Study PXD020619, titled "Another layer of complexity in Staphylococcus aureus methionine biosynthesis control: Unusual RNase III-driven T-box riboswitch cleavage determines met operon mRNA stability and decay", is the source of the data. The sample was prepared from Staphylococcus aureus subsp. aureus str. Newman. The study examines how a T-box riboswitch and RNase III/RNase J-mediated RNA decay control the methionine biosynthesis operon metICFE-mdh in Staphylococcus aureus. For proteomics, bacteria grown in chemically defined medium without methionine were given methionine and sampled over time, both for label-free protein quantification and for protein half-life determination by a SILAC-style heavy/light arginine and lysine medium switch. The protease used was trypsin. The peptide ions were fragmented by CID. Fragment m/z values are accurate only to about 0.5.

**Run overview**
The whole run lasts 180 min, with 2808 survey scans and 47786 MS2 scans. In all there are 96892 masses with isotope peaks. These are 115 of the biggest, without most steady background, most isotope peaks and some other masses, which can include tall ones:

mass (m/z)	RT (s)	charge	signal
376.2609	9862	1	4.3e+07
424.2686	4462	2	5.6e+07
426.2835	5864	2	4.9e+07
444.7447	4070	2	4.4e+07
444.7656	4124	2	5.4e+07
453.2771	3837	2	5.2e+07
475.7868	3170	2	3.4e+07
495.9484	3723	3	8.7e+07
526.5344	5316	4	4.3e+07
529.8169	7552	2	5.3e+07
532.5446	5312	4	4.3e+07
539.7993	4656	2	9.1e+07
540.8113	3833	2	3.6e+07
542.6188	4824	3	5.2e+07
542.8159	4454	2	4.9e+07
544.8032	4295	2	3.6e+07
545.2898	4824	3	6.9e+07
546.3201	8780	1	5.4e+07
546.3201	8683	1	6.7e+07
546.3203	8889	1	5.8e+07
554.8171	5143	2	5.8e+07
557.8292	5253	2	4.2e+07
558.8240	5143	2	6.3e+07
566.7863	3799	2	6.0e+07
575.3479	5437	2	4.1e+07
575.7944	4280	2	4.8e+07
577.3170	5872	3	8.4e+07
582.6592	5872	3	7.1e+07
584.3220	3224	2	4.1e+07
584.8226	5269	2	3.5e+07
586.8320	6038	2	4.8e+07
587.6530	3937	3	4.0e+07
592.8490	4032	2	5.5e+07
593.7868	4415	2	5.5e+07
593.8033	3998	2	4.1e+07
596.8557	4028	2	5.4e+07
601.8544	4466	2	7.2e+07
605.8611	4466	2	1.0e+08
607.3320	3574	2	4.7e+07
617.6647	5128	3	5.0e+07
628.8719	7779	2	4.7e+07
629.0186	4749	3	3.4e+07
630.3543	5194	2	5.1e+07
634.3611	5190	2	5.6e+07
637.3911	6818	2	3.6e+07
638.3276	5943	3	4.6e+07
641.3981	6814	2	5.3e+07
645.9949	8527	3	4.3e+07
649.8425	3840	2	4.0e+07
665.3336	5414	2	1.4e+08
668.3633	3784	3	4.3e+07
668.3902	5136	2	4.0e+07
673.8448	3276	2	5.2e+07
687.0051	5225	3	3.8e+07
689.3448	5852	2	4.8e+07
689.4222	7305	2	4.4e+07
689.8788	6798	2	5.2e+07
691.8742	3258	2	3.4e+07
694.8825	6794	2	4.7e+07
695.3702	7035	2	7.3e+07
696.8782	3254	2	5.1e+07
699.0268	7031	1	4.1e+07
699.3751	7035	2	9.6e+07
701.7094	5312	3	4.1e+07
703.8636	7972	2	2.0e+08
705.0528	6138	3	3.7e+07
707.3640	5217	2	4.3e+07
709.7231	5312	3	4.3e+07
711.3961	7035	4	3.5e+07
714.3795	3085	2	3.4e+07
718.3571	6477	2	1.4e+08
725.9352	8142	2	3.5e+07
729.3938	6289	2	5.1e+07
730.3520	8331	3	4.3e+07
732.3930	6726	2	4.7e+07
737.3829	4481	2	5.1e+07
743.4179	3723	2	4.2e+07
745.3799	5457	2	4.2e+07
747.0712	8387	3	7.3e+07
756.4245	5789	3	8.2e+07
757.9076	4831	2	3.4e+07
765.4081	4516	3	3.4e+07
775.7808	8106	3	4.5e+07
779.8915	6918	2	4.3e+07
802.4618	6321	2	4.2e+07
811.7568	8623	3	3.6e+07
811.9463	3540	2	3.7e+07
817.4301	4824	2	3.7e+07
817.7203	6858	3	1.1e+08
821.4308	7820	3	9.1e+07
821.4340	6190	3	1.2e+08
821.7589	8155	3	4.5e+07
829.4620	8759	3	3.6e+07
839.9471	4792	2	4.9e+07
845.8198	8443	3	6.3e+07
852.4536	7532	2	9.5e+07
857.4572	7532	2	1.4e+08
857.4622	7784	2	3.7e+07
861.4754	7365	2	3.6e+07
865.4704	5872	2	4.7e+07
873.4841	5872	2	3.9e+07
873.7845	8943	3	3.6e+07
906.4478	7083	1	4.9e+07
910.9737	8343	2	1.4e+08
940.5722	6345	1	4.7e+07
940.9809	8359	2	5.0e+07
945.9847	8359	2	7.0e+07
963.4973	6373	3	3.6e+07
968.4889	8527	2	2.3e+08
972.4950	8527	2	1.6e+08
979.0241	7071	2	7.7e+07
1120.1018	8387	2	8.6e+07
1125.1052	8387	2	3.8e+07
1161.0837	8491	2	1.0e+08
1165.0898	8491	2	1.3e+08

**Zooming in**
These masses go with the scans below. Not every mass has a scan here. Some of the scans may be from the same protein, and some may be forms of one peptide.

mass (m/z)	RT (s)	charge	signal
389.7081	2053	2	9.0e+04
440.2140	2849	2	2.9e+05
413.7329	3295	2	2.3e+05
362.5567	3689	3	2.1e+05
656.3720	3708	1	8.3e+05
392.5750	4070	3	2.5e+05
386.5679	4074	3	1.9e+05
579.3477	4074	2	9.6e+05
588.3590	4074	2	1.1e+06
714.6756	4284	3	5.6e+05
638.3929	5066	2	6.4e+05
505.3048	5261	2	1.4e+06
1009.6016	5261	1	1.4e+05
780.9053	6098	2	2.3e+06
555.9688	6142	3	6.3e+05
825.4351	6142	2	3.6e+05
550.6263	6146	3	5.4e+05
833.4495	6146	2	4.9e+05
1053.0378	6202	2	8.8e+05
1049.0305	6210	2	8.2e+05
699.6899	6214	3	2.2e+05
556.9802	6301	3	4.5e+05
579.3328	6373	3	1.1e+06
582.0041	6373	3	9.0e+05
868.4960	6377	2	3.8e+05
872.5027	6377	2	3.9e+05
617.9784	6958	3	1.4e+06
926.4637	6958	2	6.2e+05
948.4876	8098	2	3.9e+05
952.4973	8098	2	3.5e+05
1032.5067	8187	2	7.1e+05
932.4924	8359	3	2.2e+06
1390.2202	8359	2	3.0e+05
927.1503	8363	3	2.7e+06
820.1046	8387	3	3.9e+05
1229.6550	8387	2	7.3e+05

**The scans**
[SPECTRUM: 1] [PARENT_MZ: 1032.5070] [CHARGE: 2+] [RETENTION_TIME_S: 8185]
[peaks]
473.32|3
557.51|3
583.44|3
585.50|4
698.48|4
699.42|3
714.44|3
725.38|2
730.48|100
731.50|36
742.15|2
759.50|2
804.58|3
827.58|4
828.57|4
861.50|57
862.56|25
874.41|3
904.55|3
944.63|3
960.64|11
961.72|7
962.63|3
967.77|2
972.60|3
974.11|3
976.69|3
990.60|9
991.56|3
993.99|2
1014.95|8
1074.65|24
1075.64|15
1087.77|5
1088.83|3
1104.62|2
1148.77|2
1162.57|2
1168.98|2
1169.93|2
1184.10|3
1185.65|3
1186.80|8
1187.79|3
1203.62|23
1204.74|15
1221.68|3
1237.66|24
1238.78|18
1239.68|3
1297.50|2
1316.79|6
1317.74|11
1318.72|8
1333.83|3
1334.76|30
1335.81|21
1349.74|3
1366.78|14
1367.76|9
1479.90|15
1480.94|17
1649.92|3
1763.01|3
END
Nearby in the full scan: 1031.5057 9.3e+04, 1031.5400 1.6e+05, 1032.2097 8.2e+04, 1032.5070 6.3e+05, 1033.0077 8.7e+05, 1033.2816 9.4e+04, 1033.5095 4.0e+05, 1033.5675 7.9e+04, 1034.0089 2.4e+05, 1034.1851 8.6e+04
Assigned peaks: 730.48 (y7) | 861.50 (y8) | 731.50 (y7 isotope) | 1334.76 (b11) | 862.56 (y8 isotope) | 1074.65 (y10) | 1237.66 (y11) | 1203.62 (b10) | 1335.81 (b11 isotope) | 1238.78 (y11 isotope) | 1480.94 (y13 isotope) | 1075.64 (y10 isotope) | 1479.90 (y13) | 1204.74 (b10 isotope) | 1366.78 (y12) | 1317.74 (b11-NH3) | 960.64 (y9) | 1367.76 (y12 isotope) | 990.60 (b8) | 1318.72 (b11-NH3 isotope) | 1186.80 (b10-NH3) | 961.72 (y9 isotope) | 1316.79 (b11-H2O) | 585.50 (b5) | 827.58 (b7) | 698.48 (b6) | 1185.65 (b10-H2O) | 1649.92 (y15) | 991.56 (b8 isotope) | 473.32 (y5) | 557.51 (a5) | 972.60 (b8-H2O) | 1187.79 (b10-NH3 isotope) | 1349.74 (y12-NH3) | 1104.62 (b9)
Peptide: IWDGLLEYNVMPC[+57.0215]GLGAR
Match probability: 0.99

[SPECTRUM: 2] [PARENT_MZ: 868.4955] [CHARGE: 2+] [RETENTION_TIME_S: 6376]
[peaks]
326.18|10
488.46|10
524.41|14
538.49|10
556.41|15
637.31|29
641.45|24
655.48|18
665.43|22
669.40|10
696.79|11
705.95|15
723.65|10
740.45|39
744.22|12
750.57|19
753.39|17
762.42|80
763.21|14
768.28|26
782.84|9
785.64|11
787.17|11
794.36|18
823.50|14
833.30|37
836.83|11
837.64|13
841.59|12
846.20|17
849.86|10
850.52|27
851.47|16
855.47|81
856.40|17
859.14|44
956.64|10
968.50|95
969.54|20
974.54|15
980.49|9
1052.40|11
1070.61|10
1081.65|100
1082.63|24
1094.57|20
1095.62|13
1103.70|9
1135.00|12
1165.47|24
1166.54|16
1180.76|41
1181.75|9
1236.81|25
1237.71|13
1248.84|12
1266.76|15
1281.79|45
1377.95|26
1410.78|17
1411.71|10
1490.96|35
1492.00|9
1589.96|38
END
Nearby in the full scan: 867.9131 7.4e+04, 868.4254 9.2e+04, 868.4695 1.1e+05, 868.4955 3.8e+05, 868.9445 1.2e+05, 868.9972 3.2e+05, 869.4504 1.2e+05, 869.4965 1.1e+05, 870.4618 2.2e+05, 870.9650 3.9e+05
Assigned peaks: 1081.65 (y9) | 968.50 (y8) | 855.47 (y7) | 762.42 (y13++) | 1281.79 (y11) | 859.14 (prec-H2O++) | 1180.76 (y10) | 740.45 (y6) | 1589.96 (b14) | 1490.96 (b13) | 641.45 (y11++) | 1082.63 (y9 isotope) | 969.54 (y8 isotope) | 750.57 (b7-H2O) | 655.48 (b6) | 856.40 (y7 isotope) | 1410.78 (y12) | 705.95 (y12++) | 556.41 (b5) | 1248.84 (b11) | 326.18 (b3) | 538.49 (b5-H2O) | 488.46 (y4) | 1411.71 (y12 isotope) | 1181.75 (y10 isotope) | 1492.00 (b13 isotope)
Peptide: VIIETVLLDHDEIVK
Match probability: 0.99

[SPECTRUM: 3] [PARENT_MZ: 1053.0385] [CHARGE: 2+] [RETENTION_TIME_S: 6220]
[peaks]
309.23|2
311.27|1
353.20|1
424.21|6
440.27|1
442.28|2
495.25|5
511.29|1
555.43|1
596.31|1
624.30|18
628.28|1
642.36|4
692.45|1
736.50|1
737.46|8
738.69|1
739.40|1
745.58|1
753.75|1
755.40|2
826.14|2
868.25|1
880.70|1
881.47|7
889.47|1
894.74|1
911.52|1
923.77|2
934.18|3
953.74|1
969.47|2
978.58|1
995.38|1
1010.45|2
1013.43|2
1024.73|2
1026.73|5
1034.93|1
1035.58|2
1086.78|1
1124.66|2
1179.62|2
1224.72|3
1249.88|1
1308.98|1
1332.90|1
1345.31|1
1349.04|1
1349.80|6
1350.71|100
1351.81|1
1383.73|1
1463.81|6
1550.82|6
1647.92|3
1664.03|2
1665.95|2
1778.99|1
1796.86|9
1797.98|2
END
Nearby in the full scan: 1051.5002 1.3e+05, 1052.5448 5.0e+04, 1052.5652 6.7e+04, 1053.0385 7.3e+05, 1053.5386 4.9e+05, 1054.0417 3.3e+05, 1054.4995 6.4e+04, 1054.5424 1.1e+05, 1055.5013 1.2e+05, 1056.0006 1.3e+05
Assigned peaks: 1350.71 (y13) | 624.30 (b7-H2O) | 1796.86 (b18) | 737.46 (b8-H2O) | 881.47 (y9) | 424.21 (b5-H2O) | 1550.82 (y15) | 1463.81 (y14) | 642.36 (b7) | 1224.72 (b12) | 1647.92 (b17-H2O) | 755.40 (b8) | 1665.95 (b17) | 1664.03 (y16) | 1797.98 (b18 isotope) | 1351.81 (y13 isotope)
Peptide: AGLAEISIPENEPGSSIMPGK[+8.0142]
Match probability: 0.90

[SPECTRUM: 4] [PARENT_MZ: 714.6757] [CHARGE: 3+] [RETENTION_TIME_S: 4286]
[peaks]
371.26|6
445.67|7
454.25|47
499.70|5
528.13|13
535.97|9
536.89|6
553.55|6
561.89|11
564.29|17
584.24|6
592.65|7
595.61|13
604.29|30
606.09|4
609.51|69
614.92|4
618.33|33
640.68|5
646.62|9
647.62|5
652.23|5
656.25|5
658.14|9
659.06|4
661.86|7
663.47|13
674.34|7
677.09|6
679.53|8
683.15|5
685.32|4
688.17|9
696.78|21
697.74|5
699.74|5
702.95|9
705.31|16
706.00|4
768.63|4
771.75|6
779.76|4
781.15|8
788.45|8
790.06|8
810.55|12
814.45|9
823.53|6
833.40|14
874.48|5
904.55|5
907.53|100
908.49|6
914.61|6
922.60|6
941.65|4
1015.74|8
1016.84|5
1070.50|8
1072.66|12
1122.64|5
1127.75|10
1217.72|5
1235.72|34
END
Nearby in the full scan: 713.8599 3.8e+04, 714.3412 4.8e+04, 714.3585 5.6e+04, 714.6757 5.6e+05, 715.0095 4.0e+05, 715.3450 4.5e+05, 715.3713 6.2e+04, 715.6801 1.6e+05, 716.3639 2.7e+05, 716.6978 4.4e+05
Assigned peaks: 907.53 (y8) | 609.51 (b11-H2O++) | 454.25 (y8++) | 1235.72 (b11) | 618.33 (b11++) | 564.29 (y5) | 833.40 (b15++) | 663.47 (y6) | 528.13 (b10-H2O++) | 810.55 (y7) | 1072.66 (b10) | 1127.75 (y10) | 658.14 (b12-H2O++ or y17+++) | 535.97 (y9++) | 790.06 (b14++) | 1015.74 (b9) | 914.61 (b8) | 908.49 (y8 isotope) | 1016.84 (b9 isotope) | 1217.72 (b11-H2O) | 614.92 (y11++) | 941.65 (b17++)
Peptide: VAHYISENTGYPFVSSENK
Match probability: 0.99

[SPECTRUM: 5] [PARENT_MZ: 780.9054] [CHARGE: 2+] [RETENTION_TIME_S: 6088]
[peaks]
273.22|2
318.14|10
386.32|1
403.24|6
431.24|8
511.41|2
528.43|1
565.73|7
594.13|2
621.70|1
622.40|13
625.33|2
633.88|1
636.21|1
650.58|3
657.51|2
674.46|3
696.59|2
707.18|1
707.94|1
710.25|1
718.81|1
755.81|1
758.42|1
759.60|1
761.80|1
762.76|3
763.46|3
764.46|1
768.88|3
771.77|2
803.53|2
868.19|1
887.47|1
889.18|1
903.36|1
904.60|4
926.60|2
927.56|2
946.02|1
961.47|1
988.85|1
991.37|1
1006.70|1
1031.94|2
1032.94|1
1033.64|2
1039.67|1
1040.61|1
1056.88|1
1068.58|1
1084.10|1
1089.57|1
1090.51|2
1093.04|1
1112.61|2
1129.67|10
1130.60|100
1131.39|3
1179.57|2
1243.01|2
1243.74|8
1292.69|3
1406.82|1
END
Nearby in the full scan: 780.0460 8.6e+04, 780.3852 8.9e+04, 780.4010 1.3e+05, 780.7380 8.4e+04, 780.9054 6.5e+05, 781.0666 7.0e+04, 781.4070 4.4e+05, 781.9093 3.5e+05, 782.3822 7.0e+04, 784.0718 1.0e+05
Assigned peaks: 1130.60 (y9) | 622.40 (y10++) | 318.14 (b3) | 1243.74 (y10) | 431.24 (b4) | 565.73 (y9++) | 403.24 (a4) | 904.60 (y7) | 1292.69 (b11) | 674.46 (y5) | 1033.64 (y8) | 1112.61 (y9-H2O)
Peptide: FGILPETEYEINK[+8.0142]
Match probability: 0.99

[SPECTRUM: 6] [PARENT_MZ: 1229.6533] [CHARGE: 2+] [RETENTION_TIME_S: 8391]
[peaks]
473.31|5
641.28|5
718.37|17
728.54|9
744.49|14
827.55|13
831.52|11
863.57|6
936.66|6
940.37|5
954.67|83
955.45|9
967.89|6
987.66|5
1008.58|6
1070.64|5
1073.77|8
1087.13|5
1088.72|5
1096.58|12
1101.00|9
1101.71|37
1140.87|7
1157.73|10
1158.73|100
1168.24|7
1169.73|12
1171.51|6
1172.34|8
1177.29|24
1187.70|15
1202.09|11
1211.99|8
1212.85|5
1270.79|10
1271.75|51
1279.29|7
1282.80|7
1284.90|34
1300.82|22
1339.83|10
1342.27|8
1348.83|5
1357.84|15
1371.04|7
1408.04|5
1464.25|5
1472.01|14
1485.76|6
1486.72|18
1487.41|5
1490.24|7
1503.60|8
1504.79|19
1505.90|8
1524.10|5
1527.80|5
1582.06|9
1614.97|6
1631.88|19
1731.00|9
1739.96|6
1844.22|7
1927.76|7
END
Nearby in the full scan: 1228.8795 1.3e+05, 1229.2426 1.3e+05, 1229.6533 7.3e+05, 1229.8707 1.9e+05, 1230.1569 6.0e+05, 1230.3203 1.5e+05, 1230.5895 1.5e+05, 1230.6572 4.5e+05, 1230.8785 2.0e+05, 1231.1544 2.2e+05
Assigned peaks: 1158.73 (y12) | 954.67 (y10) | 1271.75 (y13) | 1101.71 (y11) | 1300.82 (b12) | 1631.88 (y16) | 1504.79 (b14) | 1357.84 (b13) | 1187.70 (b11) | 1472.01 (y15) | 744.49 (y8) | 827.55 (b8) | 1169.73 (b11-H2O) | 1339.83 (b13-H2O) | 1731.00 (y17) | 728.54 (b7) | 1505.90 (b14 isotope) | 1844.22 (y18) | 1282.80 (b12-H2O) | 1614.97 (y16-NH3) | 936.66 (y10-H2O) | 1088.72 (b10) | 987.66 (b9) | 1070.64 (b10-H2O)
Peptide: LADSEVLVC[+57.0215]TVIGFPLGASTTATK[+8.0142]
Match probability: 0.90

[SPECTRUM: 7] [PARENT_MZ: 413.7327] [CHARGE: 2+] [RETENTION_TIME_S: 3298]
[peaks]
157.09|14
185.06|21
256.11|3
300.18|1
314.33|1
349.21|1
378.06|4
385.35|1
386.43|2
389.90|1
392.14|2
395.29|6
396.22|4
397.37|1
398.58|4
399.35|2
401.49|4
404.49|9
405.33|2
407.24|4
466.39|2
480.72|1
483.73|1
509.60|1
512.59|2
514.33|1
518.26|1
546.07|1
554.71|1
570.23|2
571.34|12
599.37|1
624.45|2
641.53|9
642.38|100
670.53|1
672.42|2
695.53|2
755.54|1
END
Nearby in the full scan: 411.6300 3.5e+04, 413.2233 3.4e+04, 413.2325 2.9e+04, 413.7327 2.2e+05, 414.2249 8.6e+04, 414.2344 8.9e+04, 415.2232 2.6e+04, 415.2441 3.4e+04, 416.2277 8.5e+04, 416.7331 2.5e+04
Assigned peaks: 642.38 (y6) | 185.06 (b2) | 157.09 (a2) | 571.34 (y5) | 404.49 (prec-H2O++) | 256.11 (b3) | 672.42 (b7)
Peptide: ALAGDLMK[+8.0142]
Match probability: 0.99

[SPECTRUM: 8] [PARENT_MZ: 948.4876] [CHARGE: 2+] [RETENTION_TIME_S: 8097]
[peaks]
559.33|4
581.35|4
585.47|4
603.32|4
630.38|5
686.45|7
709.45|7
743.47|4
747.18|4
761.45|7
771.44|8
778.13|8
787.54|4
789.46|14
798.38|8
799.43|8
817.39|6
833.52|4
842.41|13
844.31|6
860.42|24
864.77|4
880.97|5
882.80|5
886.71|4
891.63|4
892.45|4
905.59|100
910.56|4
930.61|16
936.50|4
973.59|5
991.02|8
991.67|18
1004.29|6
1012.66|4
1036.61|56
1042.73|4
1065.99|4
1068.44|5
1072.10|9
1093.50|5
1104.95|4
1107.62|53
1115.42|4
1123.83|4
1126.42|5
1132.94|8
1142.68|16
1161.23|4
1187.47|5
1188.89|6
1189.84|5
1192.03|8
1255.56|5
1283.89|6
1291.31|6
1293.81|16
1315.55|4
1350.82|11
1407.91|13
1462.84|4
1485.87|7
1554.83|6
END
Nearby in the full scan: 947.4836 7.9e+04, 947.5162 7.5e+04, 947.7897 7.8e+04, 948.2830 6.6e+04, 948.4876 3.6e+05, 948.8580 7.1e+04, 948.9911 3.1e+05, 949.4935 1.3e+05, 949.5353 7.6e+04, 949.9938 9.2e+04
Assigned peaks: 905.59 (y8) | 1036.61 (y9) | 1107.62 (y10) | 860.42 (b8) | 991.67 (b9) | 1293.81 (y11) | 789.46 (b7) | 1407.91 (y13) | 842.41 (b8-H2O or y15++) | 1350.82 (y12) | 771.44 (b7-H2O) | 778.13 (y14++) | 761.45 (a7) | 709.45 (y6) | 1554.83 (y14) | 973.59 (b9-H2O) | 603.32 (b6) | 585.47 (b6-H2O) | 1462.84 (b13) | 581.35 (y5)
Peptide: IVEFGGWAMPVQFSSIK
Match probability: 0.99

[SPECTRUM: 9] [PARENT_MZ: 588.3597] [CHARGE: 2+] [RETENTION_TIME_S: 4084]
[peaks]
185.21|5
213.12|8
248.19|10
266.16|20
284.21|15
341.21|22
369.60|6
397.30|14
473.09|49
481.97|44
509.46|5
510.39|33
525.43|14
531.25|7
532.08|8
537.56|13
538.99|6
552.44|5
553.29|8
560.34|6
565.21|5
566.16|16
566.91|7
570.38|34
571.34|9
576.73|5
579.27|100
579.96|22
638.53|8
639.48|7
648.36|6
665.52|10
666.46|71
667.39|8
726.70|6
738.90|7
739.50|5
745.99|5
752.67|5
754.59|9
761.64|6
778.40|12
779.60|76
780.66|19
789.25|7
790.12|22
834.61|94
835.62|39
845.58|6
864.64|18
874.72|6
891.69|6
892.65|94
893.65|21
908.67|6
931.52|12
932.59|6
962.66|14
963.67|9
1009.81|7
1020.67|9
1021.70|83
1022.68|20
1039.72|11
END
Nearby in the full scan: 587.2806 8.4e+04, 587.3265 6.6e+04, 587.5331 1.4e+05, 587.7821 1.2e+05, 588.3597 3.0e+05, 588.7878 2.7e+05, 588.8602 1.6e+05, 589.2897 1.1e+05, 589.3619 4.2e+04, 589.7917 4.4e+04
Assigned peaks: 579.27 (prec-H2O++) | 892.65 (b8) | 1021.70 (b9) | 779.60 (b7) | 666.46 (b6) | 510.39 (y4) | 893.65 (b8 isotope) | 266.16 (y2-H2O) | 1022.68 (b9 isotope) | 780.66 (b7 isotope) | 864.64 (a8) | 284.21 (y2) | 397.30 (y3) | 537.56 (b5) | 667.39 (b6 isotope) | 638.53 (a6) | 1009.81 (y9) | 874.72 (b8-H2O) | 891.69 (y8-NH3) | 908.67 (y8) | 761.64 (b7-H2O) | 648.36 (b6-H2O) | 509.46 (a5) | 752.67 (y6)
Peptide: R[+10.0083]TVGLELLEK[+8.0142]
Match probability: 0.99

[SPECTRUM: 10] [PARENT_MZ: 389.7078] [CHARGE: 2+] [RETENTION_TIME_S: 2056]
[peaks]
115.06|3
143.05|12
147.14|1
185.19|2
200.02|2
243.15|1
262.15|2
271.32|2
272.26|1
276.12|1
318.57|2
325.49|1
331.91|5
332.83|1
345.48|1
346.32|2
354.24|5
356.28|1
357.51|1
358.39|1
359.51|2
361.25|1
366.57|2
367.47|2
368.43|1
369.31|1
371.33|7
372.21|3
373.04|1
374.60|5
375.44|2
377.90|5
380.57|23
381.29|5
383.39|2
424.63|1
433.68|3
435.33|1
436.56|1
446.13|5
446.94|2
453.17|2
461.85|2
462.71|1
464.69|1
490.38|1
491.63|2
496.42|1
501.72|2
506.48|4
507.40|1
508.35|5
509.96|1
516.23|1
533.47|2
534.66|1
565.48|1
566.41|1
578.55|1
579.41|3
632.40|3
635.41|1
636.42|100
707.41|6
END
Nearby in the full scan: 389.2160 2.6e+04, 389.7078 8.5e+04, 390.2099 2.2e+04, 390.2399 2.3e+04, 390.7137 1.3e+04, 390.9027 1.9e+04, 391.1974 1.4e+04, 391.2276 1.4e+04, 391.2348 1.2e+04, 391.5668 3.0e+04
Assigned peaks: 636.42 (y6) | 380.57 (prec-H2O++) | 143.05 (b2) | 707.41 (y7) | 354.24 (y7++) | 508.35 (y4) | 115.06 (a2) | 632.40 (b7) | 579.41 (y5)
Peptide: AAGADFVK
Match probability: 0.99

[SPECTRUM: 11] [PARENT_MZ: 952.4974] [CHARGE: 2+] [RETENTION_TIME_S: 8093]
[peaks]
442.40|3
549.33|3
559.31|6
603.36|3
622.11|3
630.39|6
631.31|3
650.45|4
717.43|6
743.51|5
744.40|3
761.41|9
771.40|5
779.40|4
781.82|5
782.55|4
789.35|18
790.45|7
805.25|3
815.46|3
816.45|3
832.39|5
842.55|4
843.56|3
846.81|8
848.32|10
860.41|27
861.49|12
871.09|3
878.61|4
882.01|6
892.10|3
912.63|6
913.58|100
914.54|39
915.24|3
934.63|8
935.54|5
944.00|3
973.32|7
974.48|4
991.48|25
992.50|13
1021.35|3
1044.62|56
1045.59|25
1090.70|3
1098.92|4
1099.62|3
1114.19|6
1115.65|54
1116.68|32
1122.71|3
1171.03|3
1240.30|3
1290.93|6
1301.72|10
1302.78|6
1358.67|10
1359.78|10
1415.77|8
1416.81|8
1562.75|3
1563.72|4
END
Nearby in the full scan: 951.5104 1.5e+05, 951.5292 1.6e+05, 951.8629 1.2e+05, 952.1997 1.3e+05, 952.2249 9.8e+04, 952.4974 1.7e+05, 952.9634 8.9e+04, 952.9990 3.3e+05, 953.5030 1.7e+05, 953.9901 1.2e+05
Against scan 8, this peptide measures about 8.02 Da heavier. The peaks in common include scan 8's b6, b7, b8 and b9. Shifted by that mass: scan 8's y6 to 717.43, y8 to 913.58, y9 to 1044.62, y10 to 1115.65, y11 to 1301.72.
Assigned peaks: 913.58 (y8) | 1044.62 (y9) | 1115.65 (y10) | 914.54 (y8 isotope) | 1116.68 (y10 isotope) | 860.41 (b8) | 991.48 (b9) | 1045.59 (y9 isotope) | 789.35 (b7) | 992.50 (b9 isotope) | 861.49 (b8 isotope) | 1358.67 (y12) | 1359.78 (y12 isotope) | 1301.72 (y11) | 761.41 (a7) | 1416.81 (y13 isotope) | 1415.77 (y13) | 846.81 (y15++) | 790.45 (b7 isotope) | 717.43 (y6) | 1302.78 (y11 isotope) | 771.40 (b7-H2O) | 842.55 (b8-H2O) | 1563.72 (y14 isotope) | 1562.75 (y14) | 603.36 (b6) | 843.56 (b8-H2O isotope) | 442.40 (y4)
Peptide: IVEFGGWAMPVQFSSIK[+8.0142]
Match probability: 0.99

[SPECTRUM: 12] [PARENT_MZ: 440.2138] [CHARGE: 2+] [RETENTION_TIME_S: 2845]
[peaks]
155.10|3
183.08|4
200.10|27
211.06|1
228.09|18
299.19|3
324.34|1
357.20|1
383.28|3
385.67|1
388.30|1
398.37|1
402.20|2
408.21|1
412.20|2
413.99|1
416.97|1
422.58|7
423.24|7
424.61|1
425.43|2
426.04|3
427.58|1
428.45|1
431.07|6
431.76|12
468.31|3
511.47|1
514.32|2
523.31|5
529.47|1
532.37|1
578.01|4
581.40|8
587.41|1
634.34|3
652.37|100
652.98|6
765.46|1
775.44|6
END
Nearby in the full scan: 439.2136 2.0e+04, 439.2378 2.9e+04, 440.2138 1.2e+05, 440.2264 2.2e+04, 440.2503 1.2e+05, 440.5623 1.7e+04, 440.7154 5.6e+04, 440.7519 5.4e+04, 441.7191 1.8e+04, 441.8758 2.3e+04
Assigned peaks: 652.37 (y5) | 200.10 (a2) | 228.09 (b2) | 523.31 (y4) | 383.28 (y6++) | 634.34 (y5-H2O)
Peptide: NLEDFNK
Match probability: 0.98

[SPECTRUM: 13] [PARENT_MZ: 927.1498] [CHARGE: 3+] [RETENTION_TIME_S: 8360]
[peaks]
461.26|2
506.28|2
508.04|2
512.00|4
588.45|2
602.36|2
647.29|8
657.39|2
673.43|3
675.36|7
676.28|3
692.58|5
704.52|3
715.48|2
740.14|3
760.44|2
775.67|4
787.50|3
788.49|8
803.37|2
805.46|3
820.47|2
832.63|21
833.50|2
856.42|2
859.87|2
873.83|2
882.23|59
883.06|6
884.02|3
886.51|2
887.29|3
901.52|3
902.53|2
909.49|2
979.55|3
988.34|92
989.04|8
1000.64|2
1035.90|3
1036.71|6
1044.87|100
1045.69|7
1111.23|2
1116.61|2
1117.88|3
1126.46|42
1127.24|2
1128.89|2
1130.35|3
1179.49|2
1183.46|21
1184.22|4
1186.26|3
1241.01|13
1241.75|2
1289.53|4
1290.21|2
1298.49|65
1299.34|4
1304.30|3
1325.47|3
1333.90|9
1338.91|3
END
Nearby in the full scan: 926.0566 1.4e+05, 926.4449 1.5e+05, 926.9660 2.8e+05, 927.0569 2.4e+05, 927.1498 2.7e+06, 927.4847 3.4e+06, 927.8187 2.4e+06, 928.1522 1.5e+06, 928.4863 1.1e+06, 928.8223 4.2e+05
Assigned peaks: 1044.87 (y18++) | 988.34 (y17++) | 1298.49 (y22++) | 882.23 (y15++) | 1126.46 (y19++) | 832.63 (y14++) | 1183.46 (y20++) | 1241.01 (y21++) | 1333.90 (y23++) | 788.49 (b7-NH3) | 805.46 (b7) | 673.43 (y5) | 1116.61 (b10) | 820.47 (y6) | 1111.23 (b20++)
Peptide: LADDNYLLVVNAANTEKDFNWILK
Match probability: 0.99

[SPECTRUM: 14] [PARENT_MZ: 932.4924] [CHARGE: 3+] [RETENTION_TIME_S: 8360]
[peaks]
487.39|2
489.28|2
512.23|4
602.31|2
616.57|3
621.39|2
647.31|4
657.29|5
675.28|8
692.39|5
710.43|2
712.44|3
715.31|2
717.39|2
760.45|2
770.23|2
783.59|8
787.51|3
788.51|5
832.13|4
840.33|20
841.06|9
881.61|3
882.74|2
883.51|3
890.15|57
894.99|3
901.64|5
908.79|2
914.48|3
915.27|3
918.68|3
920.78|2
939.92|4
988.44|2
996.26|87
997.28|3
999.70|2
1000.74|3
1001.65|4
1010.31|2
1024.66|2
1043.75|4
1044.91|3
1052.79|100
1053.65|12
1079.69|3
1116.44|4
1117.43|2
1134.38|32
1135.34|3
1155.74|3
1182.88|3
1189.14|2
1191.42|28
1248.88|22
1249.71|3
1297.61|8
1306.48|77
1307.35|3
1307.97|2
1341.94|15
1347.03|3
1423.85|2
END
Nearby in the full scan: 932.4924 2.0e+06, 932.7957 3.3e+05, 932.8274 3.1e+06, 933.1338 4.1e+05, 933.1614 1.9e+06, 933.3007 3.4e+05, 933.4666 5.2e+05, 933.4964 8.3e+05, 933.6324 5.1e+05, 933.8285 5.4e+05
Relative to scan 13, the neutral mass is about 16.03 Da heavier. Shifted by that mass, divided by the ion's charge: that scan's y14++ to 840.33, y15++ to 890.15, y17++ to 996.26, y18++ to 1052.79, y19++ to 1134.38.
Assigned peaks: 1052.79 (y18++) | 996.26 (y17++) | 1306.48 (y22++) | 890.15 (y15++) | 1134.38 (y19++) | 1191.42 (y20++) | 1248.88 (y21++) | 840.33 (y14++) | 1341.94 (y23++) | 1297.61 (y22-H2O++ or y22-NH3++) | 675.28 (b6-NH3) | 783.59 (y13++) | 692.39 (b6) | 512.23 (b5-NH3) | 1079.69 (y8) | 1423.85 (y11)
Peptide: LADDNYLLVVNAANTEK[+8.0142]DFNWILK[+8.0142]
Match probability: 0.99

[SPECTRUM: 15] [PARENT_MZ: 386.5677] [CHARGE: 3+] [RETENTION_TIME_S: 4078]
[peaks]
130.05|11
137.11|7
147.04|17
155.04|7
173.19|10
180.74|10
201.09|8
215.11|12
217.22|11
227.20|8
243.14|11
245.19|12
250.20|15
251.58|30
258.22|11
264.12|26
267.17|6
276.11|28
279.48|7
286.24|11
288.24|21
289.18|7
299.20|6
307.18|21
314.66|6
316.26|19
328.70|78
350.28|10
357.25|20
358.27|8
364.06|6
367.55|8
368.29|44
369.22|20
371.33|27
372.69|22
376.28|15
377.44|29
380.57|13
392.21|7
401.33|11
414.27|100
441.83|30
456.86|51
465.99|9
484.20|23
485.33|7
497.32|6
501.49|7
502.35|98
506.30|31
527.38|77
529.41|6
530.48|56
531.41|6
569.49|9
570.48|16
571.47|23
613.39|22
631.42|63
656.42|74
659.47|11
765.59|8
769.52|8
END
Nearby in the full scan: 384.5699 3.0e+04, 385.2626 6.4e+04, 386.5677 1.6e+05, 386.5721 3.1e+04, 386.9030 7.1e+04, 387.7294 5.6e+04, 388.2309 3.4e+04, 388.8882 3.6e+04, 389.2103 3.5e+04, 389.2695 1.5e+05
Assigned peaks: 414.27 (b4) | 502.35 (y4) | 328.70 (b6++) | 527.38 (b5) | 656.42 (b6) | 631.42 (y5) | 506.30 (b9++) | 441.83 (b8++) | 276.11 (y2) | 264.12 (b5++) | 372.69 (y6++) | 613.39 (y5-H2O) | 357.25 (b3) | 316.26 (y5++) | 147.04 (y1) | 376.28 (b7-H2O++) | 401.33 (y7++) | 258.22 (b2) | 769.52 (b7) | 501.49 (y9++) | 392.21 (y7-H2O++) | 497.32 (b9-H2O++)
Peptide: RTVGLELLEK
Match probability: 0.99

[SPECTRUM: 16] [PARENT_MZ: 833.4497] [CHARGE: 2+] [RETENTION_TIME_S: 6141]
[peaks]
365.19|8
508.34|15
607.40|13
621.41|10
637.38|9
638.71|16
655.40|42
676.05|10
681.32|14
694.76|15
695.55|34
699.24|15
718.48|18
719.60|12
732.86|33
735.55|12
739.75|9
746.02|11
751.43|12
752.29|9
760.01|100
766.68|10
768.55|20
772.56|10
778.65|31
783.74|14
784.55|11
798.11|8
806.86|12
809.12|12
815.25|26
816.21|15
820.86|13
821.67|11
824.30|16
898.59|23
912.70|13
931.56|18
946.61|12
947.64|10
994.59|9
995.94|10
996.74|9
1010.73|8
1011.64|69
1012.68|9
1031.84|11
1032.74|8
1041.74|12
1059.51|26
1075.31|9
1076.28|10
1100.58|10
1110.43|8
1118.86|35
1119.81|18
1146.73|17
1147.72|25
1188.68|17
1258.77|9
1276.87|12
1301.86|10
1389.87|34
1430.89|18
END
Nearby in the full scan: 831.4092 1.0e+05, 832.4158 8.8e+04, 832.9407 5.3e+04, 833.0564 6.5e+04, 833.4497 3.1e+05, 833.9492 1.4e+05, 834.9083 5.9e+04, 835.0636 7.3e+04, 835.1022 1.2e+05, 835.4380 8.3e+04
Assigned peaks: 760.01 (b12++) | 1011.64 (b8) | 655.40 (y5) | 1389.87 (b11) | 695.55 (b11++) | 1059.51 (y8) | 1147.72 (b9) | 898.59 (b7) | 768.55 (y6) | 718.48 (b6-NH3) | 931.56 (y7) | 1430.89 (y11) | 1188.68 (y9) | 607.40 (b5) | 735.55 (b6) | 751.43 (y6-NH3) | 1276.87 (b10) | 1301.86 (y10) | 1012.68 (b8 isotope) | 994.59 (b8-NH3) | 637.38 (y5-H2O) | 1258.77 (b10-H2O) | 365.19 (b3)
Peptide: VK[+8.0142]EIEQYIK[+8.0142]ELEE
Match probability: 0.99

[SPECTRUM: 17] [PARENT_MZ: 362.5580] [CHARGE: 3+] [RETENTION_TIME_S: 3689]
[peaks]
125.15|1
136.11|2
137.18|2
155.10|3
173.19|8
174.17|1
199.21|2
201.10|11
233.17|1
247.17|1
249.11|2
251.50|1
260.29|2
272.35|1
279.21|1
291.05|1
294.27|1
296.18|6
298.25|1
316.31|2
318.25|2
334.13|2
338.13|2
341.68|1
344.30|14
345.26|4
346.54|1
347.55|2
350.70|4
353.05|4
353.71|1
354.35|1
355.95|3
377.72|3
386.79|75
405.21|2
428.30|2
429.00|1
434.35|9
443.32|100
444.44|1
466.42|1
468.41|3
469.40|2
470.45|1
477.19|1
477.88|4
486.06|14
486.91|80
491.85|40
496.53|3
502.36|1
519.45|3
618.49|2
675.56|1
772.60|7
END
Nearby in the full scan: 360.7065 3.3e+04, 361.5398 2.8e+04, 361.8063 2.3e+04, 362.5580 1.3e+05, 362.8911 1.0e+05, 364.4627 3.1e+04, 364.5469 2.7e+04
Assigned peaks: 443.32 (y8++) | 486.91 (y9++) | 386.79 (y7++) | 201.10 (b2) | 434.35 (y8-H2O++) | 173.19 (a2) | 772.60 (y7) | 477.88 (y9-H2O++) | 519.45 (y4) | 468.41 (b5) | 155.10 (y1)
Peptide: LSLPGVNIHK[+8.0142]
Match probability: 0.99

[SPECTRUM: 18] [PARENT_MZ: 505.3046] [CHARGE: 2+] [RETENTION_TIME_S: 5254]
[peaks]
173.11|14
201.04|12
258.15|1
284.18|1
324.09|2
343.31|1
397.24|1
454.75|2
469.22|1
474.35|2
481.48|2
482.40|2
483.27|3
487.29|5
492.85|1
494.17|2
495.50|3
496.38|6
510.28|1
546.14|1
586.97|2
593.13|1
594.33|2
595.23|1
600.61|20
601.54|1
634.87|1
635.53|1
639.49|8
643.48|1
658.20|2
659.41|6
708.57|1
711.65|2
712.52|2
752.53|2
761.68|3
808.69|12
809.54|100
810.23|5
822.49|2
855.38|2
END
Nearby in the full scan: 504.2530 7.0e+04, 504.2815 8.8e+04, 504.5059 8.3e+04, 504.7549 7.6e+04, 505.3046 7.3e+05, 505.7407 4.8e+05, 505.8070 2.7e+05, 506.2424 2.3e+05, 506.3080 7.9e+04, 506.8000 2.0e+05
Assigned peaks: 809.54 (y7) | 173.11 (a2) | 201.04 (b2) | 639.49 (y5) | 496.38 (prec-H2O++) | 483.27 (b5-NH3) | 752.53 (y6) | 454.75 (y8++)
Peptide: TVGLELLEK[+8.0142]
Match probability: 0.99

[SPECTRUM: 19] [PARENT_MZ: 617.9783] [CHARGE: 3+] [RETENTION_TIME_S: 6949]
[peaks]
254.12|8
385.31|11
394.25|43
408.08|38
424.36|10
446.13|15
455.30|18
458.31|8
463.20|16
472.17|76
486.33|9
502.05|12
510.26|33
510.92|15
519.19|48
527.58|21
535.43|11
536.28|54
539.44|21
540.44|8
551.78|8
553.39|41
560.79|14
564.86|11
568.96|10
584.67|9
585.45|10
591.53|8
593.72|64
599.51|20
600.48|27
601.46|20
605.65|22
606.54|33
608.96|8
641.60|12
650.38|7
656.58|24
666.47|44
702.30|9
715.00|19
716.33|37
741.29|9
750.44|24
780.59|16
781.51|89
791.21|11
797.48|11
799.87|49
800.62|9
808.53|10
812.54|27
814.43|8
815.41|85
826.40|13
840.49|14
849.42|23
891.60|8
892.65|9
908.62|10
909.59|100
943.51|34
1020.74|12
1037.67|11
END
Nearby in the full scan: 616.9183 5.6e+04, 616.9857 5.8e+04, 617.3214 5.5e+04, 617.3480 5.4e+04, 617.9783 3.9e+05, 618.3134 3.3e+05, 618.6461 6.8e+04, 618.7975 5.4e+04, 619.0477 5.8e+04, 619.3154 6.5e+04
Assigned peaks: 909.59 (y8) | 781.51 (y7) | 815.41 (b7) | 472.17 (b8++) | 593.72 (b10++) | 536.28 (b9++) | 799.87 (b14++) | 519.19 (y9++) | 666.47 (y6) | 553.39 (y5) | 716.33 (b6) | 943.51 (b8) | 750.44 (b13++) | 849.42 (b15++) | 715.00 (b12++) | 455.30 (y8++) | 840.49 (y14++ or b15-H2O++) | 1037.67 (y9) | 535.43 (y5-H2O) | 568.96 (y10++) | 424.36 (y4) | 486.33 (b4) | 891.60 (y8-H2O) | 254.12 (y2) | 458.31 (a4) | 650.38 (b11++)
Peptide: DGR[+10.0083]FDDVQQDIEAVVK[+8.0142]
Match probability: 0.99

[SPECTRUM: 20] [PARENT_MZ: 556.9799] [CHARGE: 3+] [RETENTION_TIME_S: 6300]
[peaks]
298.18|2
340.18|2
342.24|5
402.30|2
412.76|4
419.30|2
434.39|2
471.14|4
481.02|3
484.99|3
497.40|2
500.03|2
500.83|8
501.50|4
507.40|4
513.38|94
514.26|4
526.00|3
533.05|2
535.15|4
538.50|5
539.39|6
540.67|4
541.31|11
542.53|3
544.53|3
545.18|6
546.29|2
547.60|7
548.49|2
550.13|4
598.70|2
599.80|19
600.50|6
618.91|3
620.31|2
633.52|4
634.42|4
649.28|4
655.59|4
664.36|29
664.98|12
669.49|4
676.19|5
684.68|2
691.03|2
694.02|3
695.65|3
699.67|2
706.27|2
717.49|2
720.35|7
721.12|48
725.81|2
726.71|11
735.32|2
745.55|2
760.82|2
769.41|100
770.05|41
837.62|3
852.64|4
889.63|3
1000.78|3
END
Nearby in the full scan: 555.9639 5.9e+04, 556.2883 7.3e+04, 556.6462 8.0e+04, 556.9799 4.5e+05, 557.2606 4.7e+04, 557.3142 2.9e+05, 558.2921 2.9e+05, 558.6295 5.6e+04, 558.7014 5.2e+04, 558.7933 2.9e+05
Assigned peaks: 769.41 (y13++) | 513.38 (y13+++) | 721.12 (y12++) | 664.36 (y11++) | 599.80 (y10++) | 541.31 (y9-H2O++) | 500.83 (y8++) | 342.24 (b3) | 669.49 (b6) | 633.52 (y5) | 471.14 (b4) | 837.62 (y7) | 434.39 (y3) | 419.30 (y7++)
Peptide: MPIEVVYGFAQLK[+8.0142]R[+10.0083]
Match probability: 0.99

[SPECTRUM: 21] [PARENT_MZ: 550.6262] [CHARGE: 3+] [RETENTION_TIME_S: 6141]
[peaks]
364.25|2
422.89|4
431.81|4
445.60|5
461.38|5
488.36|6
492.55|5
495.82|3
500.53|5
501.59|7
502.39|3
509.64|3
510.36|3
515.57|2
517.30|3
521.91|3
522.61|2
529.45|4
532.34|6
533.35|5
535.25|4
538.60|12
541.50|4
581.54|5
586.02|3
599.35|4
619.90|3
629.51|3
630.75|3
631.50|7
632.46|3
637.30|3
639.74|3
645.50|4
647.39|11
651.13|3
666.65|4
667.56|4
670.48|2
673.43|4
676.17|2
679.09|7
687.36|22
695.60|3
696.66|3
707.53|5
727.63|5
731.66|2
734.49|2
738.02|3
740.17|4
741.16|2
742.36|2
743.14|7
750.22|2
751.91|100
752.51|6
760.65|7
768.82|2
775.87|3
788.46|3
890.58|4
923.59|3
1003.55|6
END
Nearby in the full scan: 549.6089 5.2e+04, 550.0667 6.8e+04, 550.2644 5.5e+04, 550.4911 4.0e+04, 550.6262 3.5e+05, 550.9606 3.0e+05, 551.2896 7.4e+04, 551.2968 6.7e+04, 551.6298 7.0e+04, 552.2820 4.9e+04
Assigned peaks: 751.91 (b12++) | 687.36 (b11++) | 647.39 (y5) | 1003.55 (b8) | 599.35 (b5) | 890.58 (b7) | 923.59 (y7)
Peptide: VKEIEQYIKELEE
Match probability: 0.99

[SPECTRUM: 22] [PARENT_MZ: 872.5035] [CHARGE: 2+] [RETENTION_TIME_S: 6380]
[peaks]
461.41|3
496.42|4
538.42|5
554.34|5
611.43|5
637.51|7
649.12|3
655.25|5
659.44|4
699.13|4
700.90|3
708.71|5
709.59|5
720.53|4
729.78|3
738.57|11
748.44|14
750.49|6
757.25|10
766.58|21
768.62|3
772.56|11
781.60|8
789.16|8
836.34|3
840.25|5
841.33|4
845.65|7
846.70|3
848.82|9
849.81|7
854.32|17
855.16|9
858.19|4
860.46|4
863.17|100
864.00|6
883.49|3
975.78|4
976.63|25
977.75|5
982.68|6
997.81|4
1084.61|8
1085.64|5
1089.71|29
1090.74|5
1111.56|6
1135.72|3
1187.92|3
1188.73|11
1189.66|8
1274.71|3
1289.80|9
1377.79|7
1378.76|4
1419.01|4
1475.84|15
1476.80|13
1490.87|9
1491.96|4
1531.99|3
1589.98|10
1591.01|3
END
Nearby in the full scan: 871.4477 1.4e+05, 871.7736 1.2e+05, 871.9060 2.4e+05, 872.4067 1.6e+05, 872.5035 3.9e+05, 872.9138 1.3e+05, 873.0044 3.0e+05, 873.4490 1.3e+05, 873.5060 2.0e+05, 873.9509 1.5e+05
Relative to scan 2, the neutral mass is about 8.02 Da heavier. The peaks in common include scan 2's b13 and b14. Moved by the same mass: that scan's y4 to 496.42, y6 to 748.44, y8 to 976.63, y9 to 1089.71, y10 to 1188.73.
Assigned peaks: 863.17 (prec-H2O++) | 1089.71 (y9) | 976.63 (y8) | 766.58 (y13++) | 748.44 (y6) | 1188.73 (y10) | 1589.98 (b14) | 1490.87 (b13) | 1289.80 (y11) | 1189.66 (y10 isotope) | 1377.79 (b12) | 637.51 (b6-H2O) | 750.49 (b7-H2O) | 538.42 (b5-H2O) | 1090.74 (y9 isotope) | 977.75 (y8 isotope) | 611.43 (y5) | 1378.76 (b12 isotope) | 496.42 (y4) | 1491.96 (b13 isotope) | 768.62 (b7) | 1531.99 (y13) | 1591.01 (b14 isotope)
Peptide: VIIETVLLDHDEIVK[+8.0142]
Match probability: 0.99

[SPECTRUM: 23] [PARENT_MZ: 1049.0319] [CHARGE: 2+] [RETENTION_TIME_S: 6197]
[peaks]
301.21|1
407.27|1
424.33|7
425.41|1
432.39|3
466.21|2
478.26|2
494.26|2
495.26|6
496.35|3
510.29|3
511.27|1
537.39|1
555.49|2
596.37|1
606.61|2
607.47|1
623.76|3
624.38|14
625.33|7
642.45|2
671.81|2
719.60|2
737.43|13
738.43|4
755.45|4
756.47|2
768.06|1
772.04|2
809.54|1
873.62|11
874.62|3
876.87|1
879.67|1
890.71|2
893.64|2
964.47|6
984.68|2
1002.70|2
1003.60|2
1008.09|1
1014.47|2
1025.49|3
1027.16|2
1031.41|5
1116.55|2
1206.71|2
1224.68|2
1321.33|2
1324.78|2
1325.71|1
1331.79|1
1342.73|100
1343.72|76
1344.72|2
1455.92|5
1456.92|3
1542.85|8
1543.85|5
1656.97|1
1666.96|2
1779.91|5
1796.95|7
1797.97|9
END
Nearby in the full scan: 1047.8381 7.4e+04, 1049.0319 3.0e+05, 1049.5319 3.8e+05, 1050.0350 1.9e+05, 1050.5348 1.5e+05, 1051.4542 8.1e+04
Compared with scan 3, the neutral mass is about 8.01 Da lighter. The peaks in common include scan 3's b7, b8 and b18. Shifted by that mass: scan 3's y9 to 873.62, y13 to 1342.73, y14 to 1455.92, y15 to 1542.85.
Assigned peaks: 1342.73 (y13) | 1343.72 (y13 isotope) | 624.38 (b7-H2O) | 737.43 (b8-H2O) | 873.62 (y9) | 1797.97 (b18 isotope) | 1542.85 (y15) | 1796.95 (b18) | 625.33 (b7-H2O isotope) | 424.33 (b5-H2O) | 1543.85 (y15 isotope) | 1455.92 (y14) | 1779.91 (b18-NH3) | 755.45 (b8) | 738.43 (b8-H2O isotope) | 1456.92 (y14 isotope) | 874.62 (y9 isotope) | 432.39 (y4) | 719.60 (y7) | 642.45 (b7) | 1206.71 (b12-H2O) | 1324.78 (y13-H2O) | 1116.55 (y11) | 1002.70 (y10) | 756.47 (b8 isotope) | 425.41 (b5-H2O isotope)
Peptide: AGLAEISIPENEPGSSIMPGK
Match probability: 0.99

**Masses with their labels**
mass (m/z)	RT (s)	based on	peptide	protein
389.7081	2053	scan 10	AAGADFVK	deoC1
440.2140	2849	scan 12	NLEDFNK	deoC1 (or a close relative)
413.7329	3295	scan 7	ALAGDLMK[+8.0142]	fumC
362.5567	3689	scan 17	LSLPGVNIHK[+8.0142]	fur
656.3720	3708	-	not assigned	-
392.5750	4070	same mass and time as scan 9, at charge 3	R[+10.0083]TVGLELLEK[+8.0142]	gcvT
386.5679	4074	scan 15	RTVGLELLEK	gcvT
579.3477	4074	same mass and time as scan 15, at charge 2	RTVGLELLEK	gcvT
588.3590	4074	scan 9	R[+10.0083]TVGLELLEK[+8.0142]	gcvT
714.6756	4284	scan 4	VAHYISENTGYPFVSSENK	fumC
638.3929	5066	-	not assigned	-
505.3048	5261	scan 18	TVGLELLEK[+8.0142]	gcvT
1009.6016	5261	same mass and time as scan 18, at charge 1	TVGLELLEK[+8.0142]	gcvT
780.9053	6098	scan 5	FGILPETEYEINK[+8.0142]	Uncharacterized protein (A0A0H3K5X4)
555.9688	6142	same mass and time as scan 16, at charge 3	VK[+8.0142]EIEQYIK[+8.0142]ELEE	Uncharacterized protein (A0A0H3K5X4)
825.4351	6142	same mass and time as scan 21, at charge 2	VKEIEQYIKELEE	Uncharacterized protein (A0A0H3K5X4)
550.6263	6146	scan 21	VKEIEQYIKELEE	Uncharacterized protein (A0A0H3K5X4)
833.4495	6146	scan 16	VK[+8.0142]EIEQYIK[+8.0142]ELEE	Uncharacterized protein (A0A0H3K5X4)
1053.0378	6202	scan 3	AGLAEISIPENEPGSSIMPGK[+8.0142]	fumC
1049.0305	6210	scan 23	AGLAEISIPENEPGSSIMPGK	fumC
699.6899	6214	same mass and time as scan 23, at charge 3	AGLAEISIPENEPGSSIMPGK	fumC
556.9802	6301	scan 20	MPIEVVYGFAQLK[+8.0142]R[+10.0083]	fumC
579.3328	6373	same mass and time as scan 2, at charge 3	VIIETVLLDHDEIVK	deoC1 (or a close relative)
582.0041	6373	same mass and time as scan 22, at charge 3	VIIETVLLDHDEIVK[+8.0142]	deoC1 (or a close relative)
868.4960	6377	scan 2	VIIETVLLDHDEIVK	deoC1 (or a close relative)
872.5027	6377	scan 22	VIIETVLLDHDEIVK[+8.0142]	deoC1 (or a close relative)
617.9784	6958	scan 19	DGR[+10.0083]FDDVQQDIEAVVK[+8.0142]	deoC1 (or a close relative)
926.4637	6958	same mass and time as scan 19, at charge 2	DGR[+10.0083]FDDVQQDIEAVVK[+8.0142]	deoC1 (or a close relative)
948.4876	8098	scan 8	IVEFGGWAMPVQFSSIK	gcvT
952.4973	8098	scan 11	IVEFGGWAMPVQFSSIK[+8.0142]	gcvT
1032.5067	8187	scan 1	IWDGLLEYNVMPC[+57.0215]GLGAR	gcvT
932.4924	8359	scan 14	LADDNYLLVVNAANTEK[+8.0142]DFNWILK[+8.0142]	gcvT
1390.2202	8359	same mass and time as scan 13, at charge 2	LADDNYLLVVNAANTEKDFNWILK	gcvT
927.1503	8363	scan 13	LADDNYLLVVNAANTEKDFNWILK	gcvT
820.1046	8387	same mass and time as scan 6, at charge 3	LADSEVLVC[+57.0215]TVIGFPLGASTTATK[+8.0142]	deoC1 (or a close relative)
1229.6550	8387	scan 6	LADSEVLVC[+57.0215]TVIGFPLGASTTATK[+8.0142]	deoC1 (or a close relative)

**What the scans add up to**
- Scans 1, 8, 9, 11, 13, 14, 15 and 18: 5 peptides of Aminomethyltransferase (gcvT, A6QH81). These scans cover residues 21-37, 106-129, 211-228 and 284-293 of its 363 residues.
- Scans 2, 6, 10, 12, 19 and 22: 5 peptides of Deoxyribose-phosphate aldolase 1 (deoC1, P61108). These scans cover residues 50-73, 99-114, 123-137, 144-151 and 187-193 of its 220 residues. 4 of the peptides could also come from a close relative.
- Scans 3, 4, 7, 20 and 23: 4 peptides of Fumarate hydratase class II (fumC, P64172). These scans cover residues 39-52, 244-262, 281-288 and 302-322 of its 461 residues.
- Scans 5, 16 and 21: 2 peptides of Uncharacterized protein (NWMN_0229, A0A0H3K5X4). These scans cover residues 138-163 of its 163 residues.